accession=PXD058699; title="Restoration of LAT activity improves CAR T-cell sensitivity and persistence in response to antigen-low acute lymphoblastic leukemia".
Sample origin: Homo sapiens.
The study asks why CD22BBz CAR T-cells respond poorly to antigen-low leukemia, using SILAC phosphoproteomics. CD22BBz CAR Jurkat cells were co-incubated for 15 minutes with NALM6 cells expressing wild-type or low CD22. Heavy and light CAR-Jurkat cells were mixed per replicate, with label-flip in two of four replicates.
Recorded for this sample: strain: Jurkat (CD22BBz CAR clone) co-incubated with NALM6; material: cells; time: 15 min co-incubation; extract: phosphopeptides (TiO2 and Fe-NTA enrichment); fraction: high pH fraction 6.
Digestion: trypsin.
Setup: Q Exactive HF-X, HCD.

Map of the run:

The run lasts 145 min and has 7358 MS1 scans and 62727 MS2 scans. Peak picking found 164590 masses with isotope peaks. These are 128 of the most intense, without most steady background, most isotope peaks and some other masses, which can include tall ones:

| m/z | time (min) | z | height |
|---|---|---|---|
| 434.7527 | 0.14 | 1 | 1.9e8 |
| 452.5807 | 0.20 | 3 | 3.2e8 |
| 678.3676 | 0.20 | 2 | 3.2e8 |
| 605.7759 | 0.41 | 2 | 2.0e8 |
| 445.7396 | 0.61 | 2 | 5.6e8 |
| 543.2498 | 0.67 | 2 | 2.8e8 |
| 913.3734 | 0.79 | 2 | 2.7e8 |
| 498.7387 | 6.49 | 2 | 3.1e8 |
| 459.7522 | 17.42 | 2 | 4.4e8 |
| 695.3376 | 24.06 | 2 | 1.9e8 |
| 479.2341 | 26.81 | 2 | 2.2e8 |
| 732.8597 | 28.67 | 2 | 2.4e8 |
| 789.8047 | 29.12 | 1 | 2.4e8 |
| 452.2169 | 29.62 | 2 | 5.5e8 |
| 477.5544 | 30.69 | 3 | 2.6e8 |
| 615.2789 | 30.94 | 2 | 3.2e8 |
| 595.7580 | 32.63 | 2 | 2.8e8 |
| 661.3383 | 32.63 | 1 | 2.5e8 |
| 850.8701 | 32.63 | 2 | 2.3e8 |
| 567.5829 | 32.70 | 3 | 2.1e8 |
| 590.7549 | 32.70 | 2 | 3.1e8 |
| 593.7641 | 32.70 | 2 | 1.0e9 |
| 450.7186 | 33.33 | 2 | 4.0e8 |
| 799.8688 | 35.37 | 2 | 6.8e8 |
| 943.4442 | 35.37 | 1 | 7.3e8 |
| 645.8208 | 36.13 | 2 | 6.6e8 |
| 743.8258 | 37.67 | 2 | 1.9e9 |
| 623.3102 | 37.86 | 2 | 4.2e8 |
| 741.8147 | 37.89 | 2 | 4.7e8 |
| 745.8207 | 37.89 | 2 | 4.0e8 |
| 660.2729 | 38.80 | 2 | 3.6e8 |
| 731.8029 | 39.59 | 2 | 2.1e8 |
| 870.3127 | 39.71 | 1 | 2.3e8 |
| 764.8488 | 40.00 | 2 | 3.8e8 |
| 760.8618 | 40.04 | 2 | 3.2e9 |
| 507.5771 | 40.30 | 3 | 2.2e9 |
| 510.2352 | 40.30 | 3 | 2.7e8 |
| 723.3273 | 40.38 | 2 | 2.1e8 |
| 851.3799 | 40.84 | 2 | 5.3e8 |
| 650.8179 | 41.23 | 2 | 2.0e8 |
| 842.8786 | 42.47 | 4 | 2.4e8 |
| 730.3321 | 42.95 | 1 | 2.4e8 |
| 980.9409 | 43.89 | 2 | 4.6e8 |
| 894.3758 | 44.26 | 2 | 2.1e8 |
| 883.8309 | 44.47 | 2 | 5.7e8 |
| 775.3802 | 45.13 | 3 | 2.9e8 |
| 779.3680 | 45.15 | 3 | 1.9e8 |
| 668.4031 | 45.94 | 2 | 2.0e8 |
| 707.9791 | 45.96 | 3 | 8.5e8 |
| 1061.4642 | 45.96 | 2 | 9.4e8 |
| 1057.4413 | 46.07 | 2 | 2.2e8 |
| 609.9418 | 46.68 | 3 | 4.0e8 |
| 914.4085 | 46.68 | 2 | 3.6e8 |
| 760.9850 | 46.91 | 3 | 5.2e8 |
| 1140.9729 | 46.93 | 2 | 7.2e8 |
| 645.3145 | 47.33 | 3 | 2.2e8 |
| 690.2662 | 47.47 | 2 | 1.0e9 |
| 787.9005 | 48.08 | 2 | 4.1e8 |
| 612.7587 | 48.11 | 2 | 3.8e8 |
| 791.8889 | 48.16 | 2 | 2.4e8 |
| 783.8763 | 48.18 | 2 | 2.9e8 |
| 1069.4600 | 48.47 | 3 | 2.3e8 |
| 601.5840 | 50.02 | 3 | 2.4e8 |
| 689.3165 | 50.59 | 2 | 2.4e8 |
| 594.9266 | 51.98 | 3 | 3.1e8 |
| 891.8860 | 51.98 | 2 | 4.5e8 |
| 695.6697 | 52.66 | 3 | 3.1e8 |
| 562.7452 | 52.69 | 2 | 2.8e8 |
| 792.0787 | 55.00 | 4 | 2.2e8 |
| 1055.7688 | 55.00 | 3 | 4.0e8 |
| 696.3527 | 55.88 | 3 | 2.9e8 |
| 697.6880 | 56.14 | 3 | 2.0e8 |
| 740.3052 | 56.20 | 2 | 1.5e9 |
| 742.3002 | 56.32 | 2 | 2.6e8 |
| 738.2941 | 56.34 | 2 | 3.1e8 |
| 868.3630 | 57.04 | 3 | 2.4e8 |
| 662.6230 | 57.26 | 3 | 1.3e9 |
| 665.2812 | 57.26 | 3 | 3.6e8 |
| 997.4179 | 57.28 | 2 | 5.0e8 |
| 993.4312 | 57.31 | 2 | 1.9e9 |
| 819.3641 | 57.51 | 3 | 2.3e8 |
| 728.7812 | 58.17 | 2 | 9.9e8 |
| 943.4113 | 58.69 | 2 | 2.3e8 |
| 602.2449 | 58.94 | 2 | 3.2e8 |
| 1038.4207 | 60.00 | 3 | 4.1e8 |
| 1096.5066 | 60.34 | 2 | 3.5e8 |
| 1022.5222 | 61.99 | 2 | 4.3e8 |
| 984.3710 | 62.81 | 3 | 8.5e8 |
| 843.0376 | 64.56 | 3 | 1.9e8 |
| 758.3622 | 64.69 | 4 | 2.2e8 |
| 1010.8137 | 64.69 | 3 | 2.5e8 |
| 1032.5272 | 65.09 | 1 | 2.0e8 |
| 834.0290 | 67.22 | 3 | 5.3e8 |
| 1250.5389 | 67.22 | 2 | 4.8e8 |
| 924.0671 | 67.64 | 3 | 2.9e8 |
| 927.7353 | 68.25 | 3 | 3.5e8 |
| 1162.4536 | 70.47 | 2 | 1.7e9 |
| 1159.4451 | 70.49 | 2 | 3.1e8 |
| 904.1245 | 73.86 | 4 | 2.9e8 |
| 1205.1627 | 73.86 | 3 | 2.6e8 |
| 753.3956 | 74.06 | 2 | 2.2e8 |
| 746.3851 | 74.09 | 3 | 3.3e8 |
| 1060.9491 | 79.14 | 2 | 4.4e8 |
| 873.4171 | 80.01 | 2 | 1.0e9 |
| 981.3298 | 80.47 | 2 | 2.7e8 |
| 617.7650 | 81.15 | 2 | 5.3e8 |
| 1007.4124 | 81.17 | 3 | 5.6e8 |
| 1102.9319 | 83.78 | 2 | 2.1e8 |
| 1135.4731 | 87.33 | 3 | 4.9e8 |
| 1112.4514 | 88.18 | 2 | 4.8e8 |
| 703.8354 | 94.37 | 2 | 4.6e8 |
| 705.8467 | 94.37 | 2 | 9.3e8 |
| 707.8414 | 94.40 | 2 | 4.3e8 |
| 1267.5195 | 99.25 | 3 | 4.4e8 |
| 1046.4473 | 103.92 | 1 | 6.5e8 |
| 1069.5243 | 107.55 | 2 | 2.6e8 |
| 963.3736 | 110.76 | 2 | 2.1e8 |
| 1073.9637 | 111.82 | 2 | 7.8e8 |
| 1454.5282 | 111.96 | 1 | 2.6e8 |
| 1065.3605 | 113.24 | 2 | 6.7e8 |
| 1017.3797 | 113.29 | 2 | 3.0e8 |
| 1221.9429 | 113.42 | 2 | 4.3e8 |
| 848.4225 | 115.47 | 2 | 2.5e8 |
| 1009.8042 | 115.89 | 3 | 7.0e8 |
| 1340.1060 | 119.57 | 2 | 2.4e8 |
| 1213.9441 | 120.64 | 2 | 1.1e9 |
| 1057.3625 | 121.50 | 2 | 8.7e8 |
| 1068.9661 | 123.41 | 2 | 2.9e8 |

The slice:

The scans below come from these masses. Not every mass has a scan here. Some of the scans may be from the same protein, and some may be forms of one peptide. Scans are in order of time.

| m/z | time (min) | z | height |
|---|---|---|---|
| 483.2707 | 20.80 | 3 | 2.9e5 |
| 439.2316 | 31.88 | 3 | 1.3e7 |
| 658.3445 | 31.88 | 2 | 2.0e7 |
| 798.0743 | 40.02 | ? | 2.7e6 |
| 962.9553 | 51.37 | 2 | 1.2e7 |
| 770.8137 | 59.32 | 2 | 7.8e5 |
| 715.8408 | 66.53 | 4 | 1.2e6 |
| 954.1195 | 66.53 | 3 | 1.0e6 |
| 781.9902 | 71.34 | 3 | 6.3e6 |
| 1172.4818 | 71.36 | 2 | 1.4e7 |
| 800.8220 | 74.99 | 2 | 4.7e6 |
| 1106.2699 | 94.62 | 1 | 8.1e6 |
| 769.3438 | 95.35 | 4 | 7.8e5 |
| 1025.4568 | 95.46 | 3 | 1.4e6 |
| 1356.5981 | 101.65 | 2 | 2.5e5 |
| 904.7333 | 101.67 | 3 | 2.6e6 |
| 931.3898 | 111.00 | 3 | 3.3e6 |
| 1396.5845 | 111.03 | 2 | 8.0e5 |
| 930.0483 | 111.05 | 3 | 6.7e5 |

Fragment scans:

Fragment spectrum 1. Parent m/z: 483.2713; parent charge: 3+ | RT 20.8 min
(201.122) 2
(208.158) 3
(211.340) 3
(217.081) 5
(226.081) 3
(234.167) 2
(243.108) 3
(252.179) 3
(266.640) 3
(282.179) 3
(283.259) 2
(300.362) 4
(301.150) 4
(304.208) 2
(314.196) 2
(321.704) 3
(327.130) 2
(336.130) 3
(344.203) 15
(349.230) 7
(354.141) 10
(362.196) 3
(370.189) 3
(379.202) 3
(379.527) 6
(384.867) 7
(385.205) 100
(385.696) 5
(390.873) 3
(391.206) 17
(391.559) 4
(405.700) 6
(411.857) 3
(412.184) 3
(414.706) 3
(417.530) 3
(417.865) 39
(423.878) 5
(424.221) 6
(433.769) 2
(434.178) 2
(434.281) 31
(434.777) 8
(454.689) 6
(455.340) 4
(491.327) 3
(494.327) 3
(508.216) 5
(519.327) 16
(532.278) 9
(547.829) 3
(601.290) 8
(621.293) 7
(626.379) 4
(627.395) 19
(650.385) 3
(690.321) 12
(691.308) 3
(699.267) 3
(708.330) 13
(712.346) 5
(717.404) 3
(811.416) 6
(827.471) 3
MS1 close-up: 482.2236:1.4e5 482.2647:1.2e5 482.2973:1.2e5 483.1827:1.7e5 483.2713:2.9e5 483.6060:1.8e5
Matched peaks:
b2	217.08
y2	283.26
y6++	314.20
b3-H2O	336.13
b3	354.14
y4	455.34
b5	508.22
y11++	547.83
b6	621.29
y6	627.40
b7-H2O	690.32
b7	708.33
Peptide: SEHPGLSIGDTAK(+4)K(+4)
Match confidence: 0.99
Lower-ranked matches: n/a
Source protein: High mobility group protein B2 (HMGB2, P26583)

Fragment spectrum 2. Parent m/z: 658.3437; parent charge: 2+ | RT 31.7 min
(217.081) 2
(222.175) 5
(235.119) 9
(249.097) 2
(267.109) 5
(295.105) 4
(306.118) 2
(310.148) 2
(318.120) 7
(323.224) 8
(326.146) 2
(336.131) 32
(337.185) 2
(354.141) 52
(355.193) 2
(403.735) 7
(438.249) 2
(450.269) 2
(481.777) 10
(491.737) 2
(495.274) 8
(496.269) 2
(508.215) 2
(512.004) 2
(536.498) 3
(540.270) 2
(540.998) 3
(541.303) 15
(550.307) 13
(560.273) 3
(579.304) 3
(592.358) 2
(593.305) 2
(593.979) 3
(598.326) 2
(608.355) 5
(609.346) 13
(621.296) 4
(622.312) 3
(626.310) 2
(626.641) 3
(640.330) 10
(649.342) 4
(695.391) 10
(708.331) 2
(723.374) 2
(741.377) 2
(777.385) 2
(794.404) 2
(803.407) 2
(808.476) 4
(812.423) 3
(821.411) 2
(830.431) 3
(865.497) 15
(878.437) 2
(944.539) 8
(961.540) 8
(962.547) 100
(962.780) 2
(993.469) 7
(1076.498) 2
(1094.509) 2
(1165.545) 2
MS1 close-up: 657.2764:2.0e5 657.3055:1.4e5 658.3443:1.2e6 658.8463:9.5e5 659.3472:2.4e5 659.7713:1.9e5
Relative to scan 1, the neutral mass is about 132.12 Da lighter. Shared peaks include that scan's b2, b3, b5, b6 and b7. Shifted by that mass, divided by the ion's charge: scan 1's y4 to 323.22 (y3 here), y6 to 495.27 (y5 here), y11++ to 481.78 (y10++ here).
Matched peaks:
b2	217.08
y2	222.18
internal HP	235.12
internal EH-H2O	249.10
internal EH	267.11
y3	323.22
a3	326.15
b3-H2O	336.13
b3	354.14
y4	438.25
y10++	481.78
y5	495.27
b5	508.22
y11-H2O++	541.30
y11++	550.31
a6	593.31
y6	608.36
b6	621.30
prec-H2O++	649.34
y7	695.39
b7	708.33
b8-H2O	803.41
y8	808.48
b8	821.41
y9	865.50
b9	878.44
y10-H2O	944.54
y10	962.55
b10	993.47
b11-H2O	1076.50
b11	1094.51
b12	1165.55
Peptide: SEHPGLSIGDTAK(+4)
Match confidence: 0.99
Lower-ranked matches: n/a
Source protein: High mobility group protein B2 (HMGB2, P26583)

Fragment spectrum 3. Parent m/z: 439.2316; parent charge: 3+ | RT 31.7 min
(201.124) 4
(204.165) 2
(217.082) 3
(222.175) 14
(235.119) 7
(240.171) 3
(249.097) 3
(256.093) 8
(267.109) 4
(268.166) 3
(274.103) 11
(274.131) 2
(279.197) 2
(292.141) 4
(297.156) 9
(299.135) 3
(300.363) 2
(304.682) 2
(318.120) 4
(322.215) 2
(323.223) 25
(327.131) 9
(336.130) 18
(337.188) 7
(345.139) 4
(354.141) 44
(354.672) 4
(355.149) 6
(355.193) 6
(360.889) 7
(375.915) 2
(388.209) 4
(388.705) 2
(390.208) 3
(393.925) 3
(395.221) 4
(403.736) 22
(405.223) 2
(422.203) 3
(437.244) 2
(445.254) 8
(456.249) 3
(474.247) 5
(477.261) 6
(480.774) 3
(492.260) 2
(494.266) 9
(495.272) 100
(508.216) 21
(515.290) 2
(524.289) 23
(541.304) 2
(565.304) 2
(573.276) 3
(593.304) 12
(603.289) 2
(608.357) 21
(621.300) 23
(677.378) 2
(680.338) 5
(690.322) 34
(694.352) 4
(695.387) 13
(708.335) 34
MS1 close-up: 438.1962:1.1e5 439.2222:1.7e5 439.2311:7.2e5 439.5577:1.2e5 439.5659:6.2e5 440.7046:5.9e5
The same neutral mass as scan 2, in a different charge state and at about the same time. Recurring here: that scan's b5, b6, b7, y2, y3, y5, y6 and y7.
Matched peaks:
internal LS	201.12
y2-H2O	204.17
b2	217.08
y2	222.18
internal HP	235.12
internal EH-H2O	249.10
internal GDT-H2O	256.09
internal EH	267.11
internal PGL	268.17
internal GDT	274.10
internal HPG	292.14
y6++	304.68
y3	323.22
b3-H2O	336.13
internal GDTA	345.14
b3	354.14
b7++	354.67
internal HPGL	405.22
y5-H2O	477.26
y5	495.27
b5	508.22
y11-H2O++	541.30
a6	593.30
b6-H2O	603.29
y6	608.36
b6	621.30
y7-H2O	677.38
a7	680.34
b7-H2O	690.32
y7	695.39
b7	708.34
Peptide: SEHPGLSIGDTAK(+4)
Match confidence: 0.99
Lower-ranked matches: n/a
Source protein: High mobility group protein B2 (HMGB2, P26583)

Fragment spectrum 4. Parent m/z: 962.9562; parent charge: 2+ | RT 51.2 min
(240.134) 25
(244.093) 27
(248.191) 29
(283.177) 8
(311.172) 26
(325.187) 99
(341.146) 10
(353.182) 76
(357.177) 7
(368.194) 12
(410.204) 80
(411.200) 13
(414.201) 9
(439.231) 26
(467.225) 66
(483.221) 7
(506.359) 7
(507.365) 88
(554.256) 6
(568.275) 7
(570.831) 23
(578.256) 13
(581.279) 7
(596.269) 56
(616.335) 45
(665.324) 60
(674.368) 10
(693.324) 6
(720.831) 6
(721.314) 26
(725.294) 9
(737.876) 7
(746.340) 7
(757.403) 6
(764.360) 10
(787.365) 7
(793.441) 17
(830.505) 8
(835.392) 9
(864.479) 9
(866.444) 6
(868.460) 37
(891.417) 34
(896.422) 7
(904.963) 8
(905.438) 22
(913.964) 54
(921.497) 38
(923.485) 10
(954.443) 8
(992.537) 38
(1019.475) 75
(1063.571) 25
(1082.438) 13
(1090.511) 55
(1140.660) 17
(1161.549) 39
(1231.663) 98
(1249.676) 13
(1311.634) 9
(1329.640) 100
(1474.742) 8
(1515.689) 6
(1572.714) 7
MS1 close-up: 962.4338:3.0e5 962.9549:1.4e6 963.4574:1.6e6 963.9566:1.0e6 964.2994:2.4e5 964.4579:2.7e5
Matched peaks: none made
Peptide: unassigned

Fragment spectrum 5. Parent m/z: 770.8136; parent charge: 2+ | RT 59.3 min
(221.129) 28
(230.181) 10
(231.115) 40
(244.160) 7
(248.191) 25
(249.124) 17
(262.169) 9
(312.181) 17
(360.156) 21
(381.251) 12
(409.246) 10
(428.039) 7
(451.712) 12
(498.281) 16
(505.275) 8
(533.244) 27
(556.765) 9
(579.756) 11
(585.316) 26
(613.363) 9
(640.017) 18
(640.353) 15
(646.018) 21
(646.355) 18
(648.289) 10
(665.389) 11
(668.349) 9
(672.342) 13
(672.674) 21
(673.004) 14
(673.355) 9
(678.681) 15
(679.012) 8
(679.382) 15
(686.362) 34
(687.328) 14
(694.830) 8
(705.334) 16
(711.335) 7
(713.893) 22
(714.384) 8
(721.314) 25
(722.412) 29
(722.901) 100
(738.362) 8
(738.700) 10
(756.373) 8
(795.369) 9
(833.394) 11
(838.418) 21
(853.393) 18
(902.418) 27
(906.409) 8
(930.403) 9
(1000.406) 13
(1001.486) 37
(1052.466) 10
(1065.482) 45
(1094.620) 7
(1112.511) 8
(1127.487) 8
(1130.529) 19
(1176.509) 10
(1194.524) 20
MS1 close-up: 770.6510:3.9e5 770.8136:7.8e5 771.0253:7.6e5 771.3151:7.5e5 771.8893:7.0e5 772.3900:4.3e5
Matched peaks:
a2	221.13
b2-H2O	231.12
b2	249.12
y2	312.18
b3-H2O	360.16
y8-H3PO4++	451.71
y4	498.28
y9-H3PO4++	533.24
y5	585.32
y11-H3PO4++	648.29
y6-H2O	668.35
y6	686.36
y7	833.39
y8-H3PO4	902.42
y8	1000.41
y9-H3PO4	1065.48
y10-H3PO4	1194.52
Peptide: FTEYS(ph)M(ox)TSSVMR(+6)
Match confidence: 0.99
Lower-ranked matches: n/a
Source protein: Protein LTV1 homolog (LTV1, Q96GA3)

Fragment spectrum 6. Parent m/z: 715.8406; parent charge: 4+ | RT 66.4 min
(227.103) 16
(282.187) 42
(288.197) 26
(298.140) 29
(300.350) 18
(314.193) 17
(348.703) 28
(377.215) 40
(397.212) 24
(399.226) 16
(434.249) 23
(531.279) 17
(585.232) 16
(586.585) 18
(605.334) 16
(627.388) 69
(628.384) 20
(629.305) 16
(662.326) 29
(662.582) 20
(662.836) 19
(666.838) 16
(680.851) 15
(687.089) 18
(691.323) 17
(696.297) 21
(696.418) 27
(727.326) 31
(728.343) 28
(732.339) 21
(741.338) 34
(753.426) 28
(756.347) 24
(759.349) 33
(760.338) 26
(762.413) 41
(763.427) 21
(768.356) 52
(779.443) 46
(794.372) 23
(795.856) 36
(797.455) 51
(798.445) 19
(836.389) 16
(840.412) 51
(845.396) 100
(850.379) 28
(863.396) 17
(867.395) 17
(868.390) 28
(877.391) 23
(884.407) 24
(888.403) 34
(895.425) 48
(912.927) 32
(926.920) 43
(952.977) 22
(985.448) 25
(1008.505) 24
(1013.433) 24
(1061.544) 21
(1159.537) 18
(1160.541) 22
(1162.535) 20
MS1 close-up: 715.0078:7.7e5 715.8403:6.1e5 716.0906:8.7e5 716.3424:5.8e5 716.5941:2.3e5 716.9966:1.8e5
Matched peaks:
y2	288.20
internal PAE	298.14
y5++	314.19
y6-H3PO4++	348.70
b4	397.21
y7-H3PO4++	399.23
y5	627.39
b8	727.33
b16-H2O++	759.35
b16++	768.36
y6	794.37
y7-H3PO4	797.46
b18-H2O++	836.39
b9	840.41
b18++	845.40
y7	895.43
b19++	926.92
y8	1008.51
y21++	1160.54
Peptide: VPAEGSEGLPESHSGTPGYLTS(ph)PELHK(+4)
Match confidence: 0.90
Lower-ranked matches: n/a
Source protein: Ectopic P granules protein 5 homolog (EPG5, Q9HCE0)

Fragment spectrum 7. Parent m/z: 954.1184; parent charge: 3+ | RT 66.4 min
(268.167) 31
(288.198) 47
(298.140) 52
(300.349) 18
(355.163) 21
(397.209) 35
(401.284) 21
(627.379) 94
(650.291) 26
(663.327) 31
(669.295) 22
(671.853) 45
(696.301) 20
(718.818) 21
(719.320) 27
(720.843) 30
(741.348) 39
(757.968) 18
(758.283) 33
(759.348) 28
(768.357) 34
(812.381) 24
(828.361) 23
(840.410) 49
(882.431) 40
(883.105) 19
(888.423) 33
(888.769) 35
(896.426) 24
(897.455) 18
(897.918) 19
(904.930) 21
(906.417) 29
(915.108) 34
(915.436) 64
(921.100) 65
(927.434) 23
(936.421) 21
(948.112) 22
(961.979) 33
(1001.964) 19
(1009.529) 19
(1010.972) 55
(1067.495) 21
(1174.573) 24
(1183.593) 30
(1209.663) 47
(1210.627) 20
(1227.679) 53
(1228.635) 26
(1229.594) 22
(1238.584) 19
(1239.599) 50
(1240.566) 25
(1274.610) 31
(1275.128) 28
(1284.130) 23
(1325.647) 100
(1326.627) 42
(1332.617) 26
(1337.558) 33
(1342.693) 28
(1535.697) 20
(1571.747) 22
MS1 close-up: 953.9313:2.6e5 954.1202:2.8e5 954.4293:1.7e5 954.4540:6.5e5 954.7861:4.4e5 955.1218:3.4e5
Same neutral mass as scan 6, at another charge and at about the same time. Recurring here: scan 6's b4, b9, b16++, y2 and y5.
Matched peaks:
b3	268.17
y2	288.20
internal PAE	298.14
internal PAEG	355.16
b4	397.21
y3	401.28
y5	627.38
y11++	663.33
b16-H2O++	759.35
b16++	768.36
b9	840.41
y16++	897.92
y26+++	921.10
prec-H2O+++	948.11
y18-H3PO4++	961.98
y18-H2O++	1001.96
y18++	1010.97
y23-H3PO4++	1183.59
y11-H3PO4	1227.68
y11	1325.65
y25++	1332.62
b16	1535.70
Peptide: VPAEGSEGLPESHSGTPGYLTS(ph)PELHK(+4)
Match confidence: 0.75
Lower-ranked matches: VPAEGSEGLPESHSGTPGYLT(ph)SPELHK(+4) (0.10)
Source protein: Ectopic P granules protein 5 homolog (EPG5, Q9HCE0)

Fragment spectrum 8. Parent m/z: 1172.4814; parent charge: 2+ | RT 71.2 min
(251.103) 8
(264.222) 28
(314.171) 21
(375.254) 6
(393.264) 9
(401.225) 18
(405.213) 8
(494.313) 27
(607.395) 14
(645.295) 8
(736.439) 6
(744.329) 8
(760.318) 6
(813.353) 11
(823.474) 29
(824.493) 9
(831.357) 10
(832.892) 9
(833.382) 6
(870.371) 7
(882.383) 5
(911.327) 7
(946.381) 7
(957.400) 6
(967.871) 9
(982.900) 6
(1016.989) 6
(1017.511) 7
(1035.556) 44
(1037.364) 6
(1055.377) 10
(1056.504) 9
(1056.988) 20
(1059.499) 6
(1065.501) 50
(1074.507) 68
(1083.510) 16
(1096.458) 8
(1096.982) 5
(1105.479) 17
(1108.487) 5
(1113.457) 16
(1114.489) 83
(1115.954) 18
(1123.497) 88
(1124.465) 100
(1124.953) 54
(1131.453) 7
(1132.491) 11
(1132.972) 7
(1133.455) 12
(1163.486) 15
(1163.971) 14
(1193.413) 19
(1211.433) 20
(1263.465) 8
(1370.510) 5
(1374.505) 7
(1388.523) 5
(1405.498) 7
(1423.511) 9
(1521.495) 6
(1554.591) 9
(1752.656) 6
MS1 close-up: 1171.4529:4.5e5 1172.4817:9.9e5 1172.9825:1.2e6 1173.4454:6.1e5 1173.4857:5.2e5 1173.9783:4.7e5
Matched peaks:
y2	264.22
y3-H2O	375.25
y3	393.26
y4	494.31
y5	607.40
y11++	645.30
y6	736.44
b6	744.33
b7-H3PO4	813.35
y7	823.47
y15-H3PO4++	832.89
b8-H3PO4	870.37
b7	911.33
b9-H3PO4	957.40
y17++	982.90
y9	1035.56
b9-H2O	1037.36
b9	1055.38
prec-H3PO4++	1123.50
prec-H2O++	1163.49
prec-NH3++	1163.97
b11-H3PO4	1211.43
b13-H3PO4	1423.51
b13	1521.50
b16-H3PO4	1752.66
Peptide: DTYSDR(+6)S(ph)GSSS(ph)PDSEITELK(+4)
Match confidence: 0.70
Lower-ranked matches: DTYSDR(+6)SGS(ph)SS(ph)PDSEITELK(+4) (0.20)
Source protein: CTP synthase 1 (CTPS1, P17812)

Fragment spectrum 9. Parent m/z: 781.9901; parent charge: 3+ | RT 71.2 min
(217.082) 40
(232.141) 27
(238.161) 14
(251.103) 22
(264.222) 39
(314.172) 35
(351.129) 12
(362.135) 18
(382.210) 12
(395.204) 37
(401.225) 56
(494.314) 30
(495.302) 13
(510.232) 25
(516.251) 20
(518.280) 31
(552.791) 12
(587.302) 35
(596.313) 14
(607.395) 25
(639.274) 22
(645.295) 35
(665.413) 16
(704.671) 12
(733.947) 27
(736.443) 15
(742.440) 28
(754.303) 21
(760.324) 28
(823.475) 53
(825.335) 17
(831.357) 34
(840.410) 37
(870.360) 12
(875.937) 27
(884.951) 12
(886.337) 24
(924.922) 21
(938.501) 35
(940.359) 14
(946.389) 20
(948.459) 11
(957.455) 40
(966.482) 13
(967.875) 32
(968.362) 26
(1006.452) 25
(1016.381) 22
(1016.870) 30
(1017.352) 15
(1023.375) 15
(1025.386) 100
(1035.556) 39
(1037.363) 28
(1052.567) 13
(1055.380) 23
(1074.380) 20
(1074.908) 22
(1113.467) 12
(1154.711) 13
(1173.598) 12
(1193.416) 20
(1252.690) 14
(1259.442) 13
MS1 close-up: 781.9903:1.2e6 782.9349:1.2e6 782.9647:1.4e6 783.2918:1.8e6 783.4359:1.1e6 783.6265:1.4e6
Matched peaks:
b2	217.08
y2	264.22
b3-H2O	362.14
y4	494.31
y9++	518.28
y10-H3PO4++	552.79
y11-H3PO4++	596.31
y5	607.40
y11++	645.30
y6	736.44
y7	823.48
y8	938.50
y9	1035.56
b9-H2O	1037.36
b9	1055.38
Peptide: DTYS(ph)DR(+6)SGSSS(ph)PDSEITELK(+4)
Match confidence: 0.40
Lower-ranked matches: DTYSDR(+6)S(ph)GSSS(ph)PDSEITELK(+4) (0.40); DTYSDR(+6)SGS(ph)SS(ph)PDSEITELK(+4) (0.10); DT(ph)YSDR(+6)SGSSS(ph)PDSEITELK(+4) (0.05)
Source protein: CTP synthase 1 (CTPS1, P17812)

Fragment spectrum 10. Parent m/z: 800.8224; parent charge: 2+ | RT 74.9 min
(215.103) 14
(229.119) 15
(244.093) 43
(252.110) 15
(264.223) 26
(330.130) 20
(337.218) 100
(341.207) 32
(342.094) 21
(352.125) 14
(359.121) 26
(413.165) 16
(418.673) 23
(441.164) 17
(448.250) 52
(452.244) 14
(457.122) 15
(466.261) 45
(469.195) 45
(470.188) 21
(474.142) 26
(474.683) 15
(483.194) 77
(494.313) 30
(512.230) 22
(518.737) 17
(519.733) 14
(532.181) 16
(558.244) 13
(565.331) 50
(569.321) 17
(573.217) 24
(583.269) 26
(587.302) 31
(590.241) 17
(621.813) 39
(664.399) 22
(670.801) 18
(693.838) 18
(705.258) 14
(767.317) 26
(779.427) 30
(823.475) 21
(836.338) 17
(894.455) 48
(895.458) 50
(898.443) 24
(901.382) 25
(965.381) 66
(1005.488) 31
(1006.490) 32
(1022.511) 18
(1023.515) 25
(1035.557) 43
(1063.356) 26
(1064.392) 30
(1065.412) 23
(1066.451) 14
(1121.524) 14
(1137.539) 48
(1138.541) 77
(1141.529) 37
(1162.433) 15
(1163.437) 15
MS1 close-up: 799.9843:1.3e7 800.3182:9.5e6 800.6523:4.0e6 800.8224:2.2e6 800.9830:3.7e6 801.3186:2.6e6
Matched peaks:
y2	264.22
y4	494.31
y7	823.48
y9	1035.56
Peptide: SGSS(ph)S(ph)PDSEITELK(+4)
Match confidence: 0.20
Lower-ranked matches: S(ph)GSSS(ph)PDSEITELK(+4) (0.10); SGS(ph)SS(ph)PDSEITELK(+4) (0.10); another sequence or form (0.60)
Source protein: CTP synthase 1 (CTPS1, P17812), if the peptide is right

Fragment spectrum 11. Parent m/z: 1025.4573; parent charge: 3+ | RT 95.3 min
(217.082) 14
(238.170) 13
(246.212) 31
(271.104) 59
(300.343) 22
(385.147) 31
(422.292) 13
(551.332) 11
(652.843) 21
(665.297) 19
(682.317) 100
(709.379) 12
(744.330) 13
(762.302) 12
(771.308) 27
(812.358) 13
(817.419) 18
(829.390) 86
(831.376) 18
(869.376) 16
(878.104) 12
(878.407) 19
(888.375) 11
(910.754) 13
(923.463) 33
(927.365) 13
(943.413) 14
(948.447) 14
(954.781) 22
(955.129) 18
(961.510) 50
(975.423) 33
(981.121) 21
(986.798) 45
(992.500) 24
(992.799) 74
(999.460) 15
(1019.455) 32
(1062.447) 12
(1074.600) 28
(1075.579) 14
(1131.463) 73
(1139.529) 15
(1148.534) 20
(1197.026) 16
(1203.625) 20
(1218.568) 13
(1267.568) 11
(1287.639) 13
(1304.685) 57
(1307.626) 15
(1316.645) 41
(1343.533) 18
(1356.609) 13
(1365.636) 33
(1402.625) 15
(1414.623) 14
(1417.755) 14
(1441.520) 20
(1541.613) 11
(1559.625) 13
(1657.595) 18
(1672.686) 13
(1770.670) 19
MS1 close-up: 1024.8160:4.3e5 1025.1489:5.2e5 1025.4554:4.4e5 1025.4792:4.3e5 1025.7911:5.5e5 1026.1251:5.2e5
Matched peaks:
b2	217.08
internal LK(+4)	246.21
y2	271.10
y3	385.15
y11++	652.84
y6-NH3	665.30
y6	682.32
y12++	709.38
b6	744.33
y7-NH3	812.36
y14++	817.42
y7	829.39
b8	888.38
y16++	923.46
b17-H2O++	927.37
y8	961.51
b9	975.42
prec-H3PO4+++	992.80
prec-H2O+++	1019.46
b10	1062.45
y9	1074.60
b11-H3PO4	1131.46
b21++	1197.03
y10	1203.63
y11-NH3	1287.64
y11	1304.69
b13-H3PO4	1343.53
b25++	1402.63
y12	1417.76
b13	1441.52
b15-H3PO4	1559.63
b15	1657.60
b16-H3PO4	1672.69
b16	1770.67
Peptide: DTYSDR(+6)SGSSS(ph)PDSEITELK(+4)FPSINHD
Match confidence: 0.95
Lower-ranked matches: n/a
Source protein: CTP synthase 1 (CTPS1, P17812)

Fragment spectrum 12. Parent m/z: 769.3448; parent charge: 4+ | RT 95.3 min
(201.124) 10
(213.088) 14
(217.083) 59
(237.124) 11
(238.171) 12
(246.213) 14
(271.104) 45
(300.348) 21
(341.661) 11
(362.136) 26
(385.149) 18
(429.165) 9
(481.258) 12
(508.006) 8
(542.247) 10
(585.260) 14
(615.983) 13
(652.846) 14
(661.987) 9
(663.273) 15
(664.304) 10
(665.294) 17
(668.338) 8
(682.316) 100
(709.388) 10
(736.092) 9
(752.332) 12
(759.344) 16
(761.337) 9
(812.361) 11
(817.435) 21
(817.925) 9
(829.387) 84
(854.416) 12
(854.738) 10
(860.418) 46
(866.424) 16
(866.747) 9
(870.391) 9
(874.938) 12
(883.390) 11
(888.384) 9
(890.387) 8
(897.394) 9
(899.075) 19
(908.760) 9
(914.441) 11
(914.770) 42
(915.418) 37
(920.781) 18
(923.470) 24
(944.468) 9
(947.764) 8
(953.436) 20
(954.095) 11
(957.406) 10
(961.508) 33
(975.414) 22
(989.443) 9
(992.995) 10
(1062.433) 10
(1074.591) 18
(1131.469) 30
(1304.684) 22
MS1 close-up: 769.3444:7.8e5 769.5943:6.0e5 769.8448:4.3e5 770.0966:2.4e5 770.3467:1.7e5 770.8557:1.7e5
Same neutral mass as scan 11, in a different charge state and at about the same time. Shared peaks include scan 11's y7, y8, y9, y11, y11++, y12++, y14++ and y16++.
Matched peaks:
internal SI	201.12
internal PD	213.09
b2	217.08
internal LK(+4)	246.21
y2	271.10
y6++	341.66
b3-H2O	362.14
y3	385.15
internal PDSE	429.17
y8++	481.26
internal PDSEI	542.25
y5	585.26
y16+++	615.98
y11++	652.85
y6-H2O	664.30
y6-NH3	665.29
y6	682.32
y12++	709.39
y7-NH3	812.36
y14++	817.44
y7	829.39
y15-NH3++	866.42
y15++	874.94
b8	888.38
y24+++	899.08
y16++	923.47
y8-NH3	944.47
y25+++	953.44
b9-H2O	957.41
y8	961.51
b9	975.41
b10	1062.43
y9	1074.59
b11-H3PO4	1131.47
y11	1304.68
Peptide: DTYSDR(+6)SGSSS(ph)PDSEITELK(+4)FPSINHD
Match confidence: 0.85
Lower-ranked matches: DTYSDR(+6)SGSS(ph)SPDSEITELK(+4)FPSINHD (0.10)
Source protein: CTP synthase 1 (CTPS1, P17812)

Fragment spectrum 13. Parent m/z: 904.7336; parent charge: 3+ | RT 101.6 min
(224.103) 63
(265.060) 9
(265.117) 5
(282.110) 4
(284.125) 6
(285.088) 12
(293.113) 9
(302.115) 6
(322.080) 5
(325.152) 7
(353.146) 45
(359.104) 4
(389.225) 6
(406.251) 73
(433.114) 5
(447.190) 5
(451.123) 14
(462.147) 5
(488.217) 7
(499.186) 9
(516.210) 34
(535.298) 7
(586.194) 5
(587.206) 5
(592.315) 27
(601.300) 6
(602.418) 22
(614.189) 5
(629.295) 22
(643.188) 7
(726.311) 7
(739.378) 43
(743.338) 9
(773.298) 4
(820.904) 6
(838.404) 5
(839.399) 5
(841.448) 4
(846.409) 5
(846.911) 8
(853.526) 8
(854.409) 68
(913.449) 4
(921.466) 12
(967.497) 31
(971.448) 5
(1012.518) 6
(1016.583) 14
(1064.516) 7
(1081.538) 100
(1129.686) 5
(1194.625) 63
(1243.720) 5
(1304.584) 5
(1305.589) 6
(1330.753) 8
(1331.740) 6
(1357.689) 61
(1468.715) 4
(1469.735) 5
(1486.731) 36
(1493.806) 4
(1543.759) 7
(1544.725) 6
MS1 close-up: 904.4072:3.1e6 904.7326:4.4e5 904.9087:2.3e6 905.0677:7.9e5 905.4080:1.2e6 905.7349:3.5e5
Matched peaks:
b2	302.12
b3	462.15
y5	602.42
b6-H3PO4	773.30
y14++	841.45
y7	853.53
y15++	921.47
y17-H3PO4++	1012.52
y8	1016.58
y9	1129.69
y10	1243.72
y11	1330.75
y12	1493.81
Peptide: WDC(cam)ES(ph)IC(cam)STYSNLYNHPQLIK(+4)
Match confidence: 0.90
Lower-ranked matches: n/a
Source protein: Protein LTV1 homolog (LTV1, Q96GA3)

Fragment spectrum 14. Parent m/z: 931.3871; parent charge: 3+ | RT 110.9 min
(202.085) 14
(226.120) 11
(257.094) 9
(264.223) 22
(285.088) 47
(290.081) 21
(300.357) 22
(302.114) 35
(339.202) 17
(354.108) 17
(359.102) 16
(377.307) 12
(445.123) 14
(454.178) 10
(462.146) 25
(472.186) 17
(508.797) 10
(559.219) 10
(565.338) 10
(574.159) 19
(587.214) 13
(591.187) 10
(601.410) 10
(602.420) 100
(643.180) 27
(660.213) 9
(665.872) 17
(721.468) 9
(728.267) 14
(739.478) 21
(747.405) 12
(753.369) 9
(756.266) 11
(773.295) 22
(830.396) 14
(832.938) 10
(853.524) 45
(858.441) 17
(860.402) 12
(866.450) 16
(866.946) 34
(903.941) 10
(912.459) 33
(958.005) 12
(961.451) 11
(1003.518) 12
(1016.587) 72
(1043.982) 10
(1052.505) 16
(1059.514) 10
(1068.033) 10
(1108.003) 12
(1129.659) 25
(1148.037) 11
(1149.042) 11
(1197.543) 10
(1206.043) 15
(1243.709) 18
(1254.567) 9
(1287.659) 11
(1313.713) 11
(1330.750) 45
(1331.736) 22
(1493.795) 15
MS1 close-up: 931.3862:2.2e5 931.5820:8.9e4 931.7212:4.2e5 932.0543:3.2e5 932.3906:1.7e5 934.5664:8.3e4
Relative to scan 13, the neutral mass is about 79.96 Da heavier. The peaks in common include that scan's b2, b3, y5, y7, y8, y10, y11 and y12. Moved by the same mass, divided by the ion's charge: scan 13's y15++ to 961.45.
Matched peaks:
internal PQ	226.12
y2	264.22
internal C(cam)E	290.08
b2	302.11
internal PQL	339.20
y3	377.31
b3	462.15
y8++	508.80
y9++	565.34
b4	591.19
y5	602.42
b5-H3PO4	660.21
y11++	665.87
y6	739.48
y12++	747.41
b6-H3PO4	773.30
y7	853.52
y15-H3PO4++	912.46
y15++	961.45
y8	1016.59
y17-H3PO4++	1052.51
y9	1129.66
y10	1243.71
y20-H3PO4++	1254.57
y11-NH3	1313.71
y11	1330.75
y12	1493.80
Peptide: WDC(cam)ES(ph)IC(cam)S(ph)TYSNLYNHPQLIK(+4)
Match confidence: 0.90
Lower-ranked matches: WDC(cam)ES(ph)IC(cam)ST(ph)YSNLYNHPQLIK(+4) (0.05)
Source protein: Protein LTV1 homolog (LTV1, Q96GA3)

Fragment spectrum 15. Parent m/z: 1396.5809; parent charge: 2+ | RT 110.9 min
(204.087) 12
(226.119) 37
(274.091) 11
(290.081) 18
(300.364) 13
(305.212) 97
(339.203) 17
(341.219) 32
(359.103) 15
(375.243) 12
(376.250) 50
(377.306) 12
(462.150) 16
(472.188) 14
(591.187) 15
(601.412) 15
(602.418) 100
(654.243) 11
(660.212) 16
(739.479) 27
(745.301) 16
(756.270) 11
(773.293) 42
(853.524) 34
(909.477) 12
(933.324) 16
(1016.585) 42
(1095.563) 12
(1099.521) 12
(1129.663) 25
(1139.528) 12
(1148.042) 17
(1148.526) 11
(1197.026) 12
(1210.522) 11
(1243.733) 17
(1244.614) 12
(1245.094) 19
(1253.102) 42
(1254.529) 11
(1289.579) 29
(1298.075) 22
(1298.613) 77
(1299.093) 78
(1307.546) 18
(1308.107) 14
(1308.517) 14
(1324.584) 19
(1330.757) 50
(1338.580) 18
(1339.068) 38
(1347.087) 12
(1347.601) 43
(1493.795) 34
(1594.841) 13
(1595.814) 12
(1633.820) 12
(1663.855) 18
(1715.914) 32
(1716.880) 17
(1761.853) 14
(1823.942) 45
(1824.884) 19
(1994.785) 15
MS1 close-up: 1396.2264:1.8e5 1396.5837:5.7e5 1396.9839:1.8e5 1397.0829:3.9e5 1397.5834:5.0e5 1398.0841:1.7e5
The same neutral mass as scan 14, in a different charge state and at about the same time. The peaks in common include scan 14's y5, y6, y7, y8, y9, y10, y11 and y12.
Matched peaks:
internal PQL	339.20
y3	377.31
b3	462.15
b4	591.19
y5	602.42
b5-H3PO4	660.21
y6	739.48
b6-H3PO4	773.29
y7	853.52
b7-H3PO4	933.32
y8	1016.59
y9	1129.66
y19-H3PO4++	1197.03
y10	1243.73
y20-H3PO4++	1254.53
y11	1330.76
prec-H3PO4++	1347.60
y12	1493.80
y13	1594.84
y14-H3PO4	1663.86
y14	1761.85
Peptide: WDC(cam)ES(ph)IC(cam)S(ph)TYSNLYNHPQLIK(+4)
Match confidence: 0.90
Lower-ranked matches: WDC(cam)ES(ph)IC(cam)ST(ph)YSNLYNHPQLIK(+4) (0.05)
Source protein: Protein LTV1 homolog (LTV1, Q96GA3)

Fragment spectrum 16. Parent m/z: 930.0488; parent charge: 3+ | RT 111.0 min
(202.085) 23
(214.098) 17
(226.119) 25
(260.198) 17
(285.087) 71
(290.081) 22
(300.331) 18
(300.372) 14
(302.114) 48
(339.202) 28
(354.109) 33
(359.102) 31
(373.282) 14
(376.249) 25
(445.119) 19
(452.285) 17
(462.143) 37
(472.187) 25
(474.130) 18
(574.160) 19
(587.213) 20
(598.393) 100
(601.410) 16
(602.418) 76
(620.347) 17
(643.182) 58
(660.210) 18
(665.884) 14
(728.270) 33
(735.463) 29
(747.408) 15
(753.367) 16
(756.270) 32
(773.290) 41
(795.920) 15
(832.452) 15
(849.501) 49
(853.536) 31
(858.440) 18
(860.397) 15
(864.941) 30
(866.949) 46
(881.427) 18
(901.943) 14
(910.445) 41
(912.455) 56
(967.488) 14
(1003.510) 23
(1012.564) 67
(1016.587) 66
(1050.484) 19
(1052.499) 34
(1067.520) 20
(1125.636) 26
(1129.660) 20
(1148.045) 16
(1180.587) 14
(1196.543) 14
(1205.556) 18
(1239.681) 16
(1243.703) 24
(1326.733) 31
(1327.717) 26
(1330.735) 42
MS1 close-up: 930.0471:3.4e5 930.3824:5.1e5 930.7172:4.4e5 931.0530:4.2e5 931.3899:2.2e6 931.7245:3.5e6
Against scan 14, the neutral mass is about 4.01 Da lighter. Shared peaks include scan 14's b2 and b3. Shifted by that mass: that scan's y3 to 373.28, y5 to 598.39, y6 to 735.46, y7 to 849.50, y8 to 1012.56.
Matched peaks:
y2	260.20
b2	302.11
internal PQL	339.20
y3	373.28
internal PQLI	452.29
b3	462.14
y5	598.39
y10++	620.35
b5-H3PO4	660.21
y6	735.46
b6-H3PO4	773.29
y13++	795.92
y7	849.50
y15-H3PO4++	910.45
y8	1012.56
y17-H3PO4++	1050.48
y9	1125.64
y10	1239.68
y11	1326.73
Peptide: WDC(cam)ES(ph)IC(cam)S(ph)TYSNLYNHPQLIK
Match confidence: 0.80
Lower-ranked matches: WDC(cam)ES(ph)IC(cam)ST(ph)YSNLYNHPQLIK (0.15)
Source protein: Protein LTV1 homolog (LTV1, Q96GA3)

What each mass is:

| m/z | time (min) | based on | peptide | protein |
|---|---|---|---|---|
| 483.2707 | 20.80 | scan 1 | SEHPGLSIGDTAK(+4)K(+4) | HMGB2 |
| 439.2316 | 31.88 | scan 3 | SEHPGLSIGDTAK(+4) | HMGB2 |
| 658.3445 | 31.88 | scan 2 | SEHPGLSIGDTAK(+4) | HMGB2 |
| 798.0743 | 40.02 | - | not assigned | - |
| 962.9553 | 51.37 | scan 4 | not assigned | - |
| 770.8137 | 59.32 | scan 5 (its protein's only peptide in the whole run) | FTEYS(ph)M(ox)TSSVMR(+6) | LTV1 (rests on one peptide) |
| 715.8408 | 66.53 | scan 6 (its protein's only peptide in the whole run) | VPAEGSEGLPESHSGTPGYLTS(ph)PELHK(+4) | EPG5 (rests on one peptide) |
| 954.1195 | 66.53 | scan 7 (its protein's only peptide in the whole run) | VPAEGSEGLPESHSGTPGYLTS(ph)PELHK(+4) (site uncertain) | EPG5 (rests on one peptide) |
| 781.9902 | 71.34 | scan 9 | DTYS(ph)DR(+6)SGSSS(ph)PDSEITELK(+4) (site uncertain) | CTPS1 |
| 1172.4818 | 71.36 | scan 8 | DTYSDR(+6)S(ph)GSSS(ph)PDSEITELK(+4) (site uncertain) | CTPS1 |
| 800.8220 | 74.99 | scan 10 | SGSS(ph)S(ph)PDSEITELK(+4) (only a guess) | CTPS1, if the peptide is right |
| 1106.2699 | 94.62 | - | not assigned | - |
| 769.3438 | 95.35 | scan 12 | DTYSDR(+6)SGSSS(ph)PDSEITELK(+4)FPSINHD (site uncertain) | CTPS1 |
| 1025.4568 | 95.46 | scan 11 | DTYSDR(+6)SGSSS(ph)PDSEITELK(+4)FPSINHD | CTPS1 |
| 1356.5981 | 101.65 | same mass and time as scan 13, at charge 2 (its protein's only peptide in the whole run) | WDC(cam)ES(ph)IC(cam)STYSNLYNHPQLIK(+4) | LTV1 (rests on one peptide) |
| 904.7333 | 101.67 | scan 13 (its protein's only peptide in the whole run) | WDC(cam)ES(ph)IC(cam)STYSNLYNHPQLIK(+4) | LTV1 (rests on one peptide) |
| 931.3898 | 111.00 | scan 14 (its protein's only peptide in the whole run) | WDC(cam)ES(ph)IC(cam)S(ph)TYSNLYNHPQLIK(+4) (site uncertain) | LTV1 (rests on one peptide) |
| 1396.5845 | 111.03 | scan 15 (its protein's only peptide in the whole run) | WDC(cam)ES(ph)IC(cam)S(ph)TYSNLYNHPQLIK(+4) (site uncertain) | LTV1 (rests on one peptide) |
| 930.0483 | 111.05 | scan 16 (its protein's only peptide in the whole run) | WDC(cam)ES(ph)IC(cam)S(ph)TYSNLYNHPQLIK (site uncertain) | LTV1 (rests on one peptide) |

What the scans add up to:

- Scans 1, 2 and 3: 2 peptides of High mobility group protein B2 (HMGB2, P26583). These scans cover residues 115-128 of its 209 residues.
- Scans 5, 13, 14, 15 and 16: 2 peptides of Protein LTV1 homolog (LTV1, Q96GA3). These scans cover residues 240-251 and 348-368 of its 475 residues.
- Scans 8, 9, 11 and 12: 2 peptides of CTP synthase 1 (CTPS1, P17812). These scans cover residues 565-591 of its 591 residues. Scan 10 may belong here too.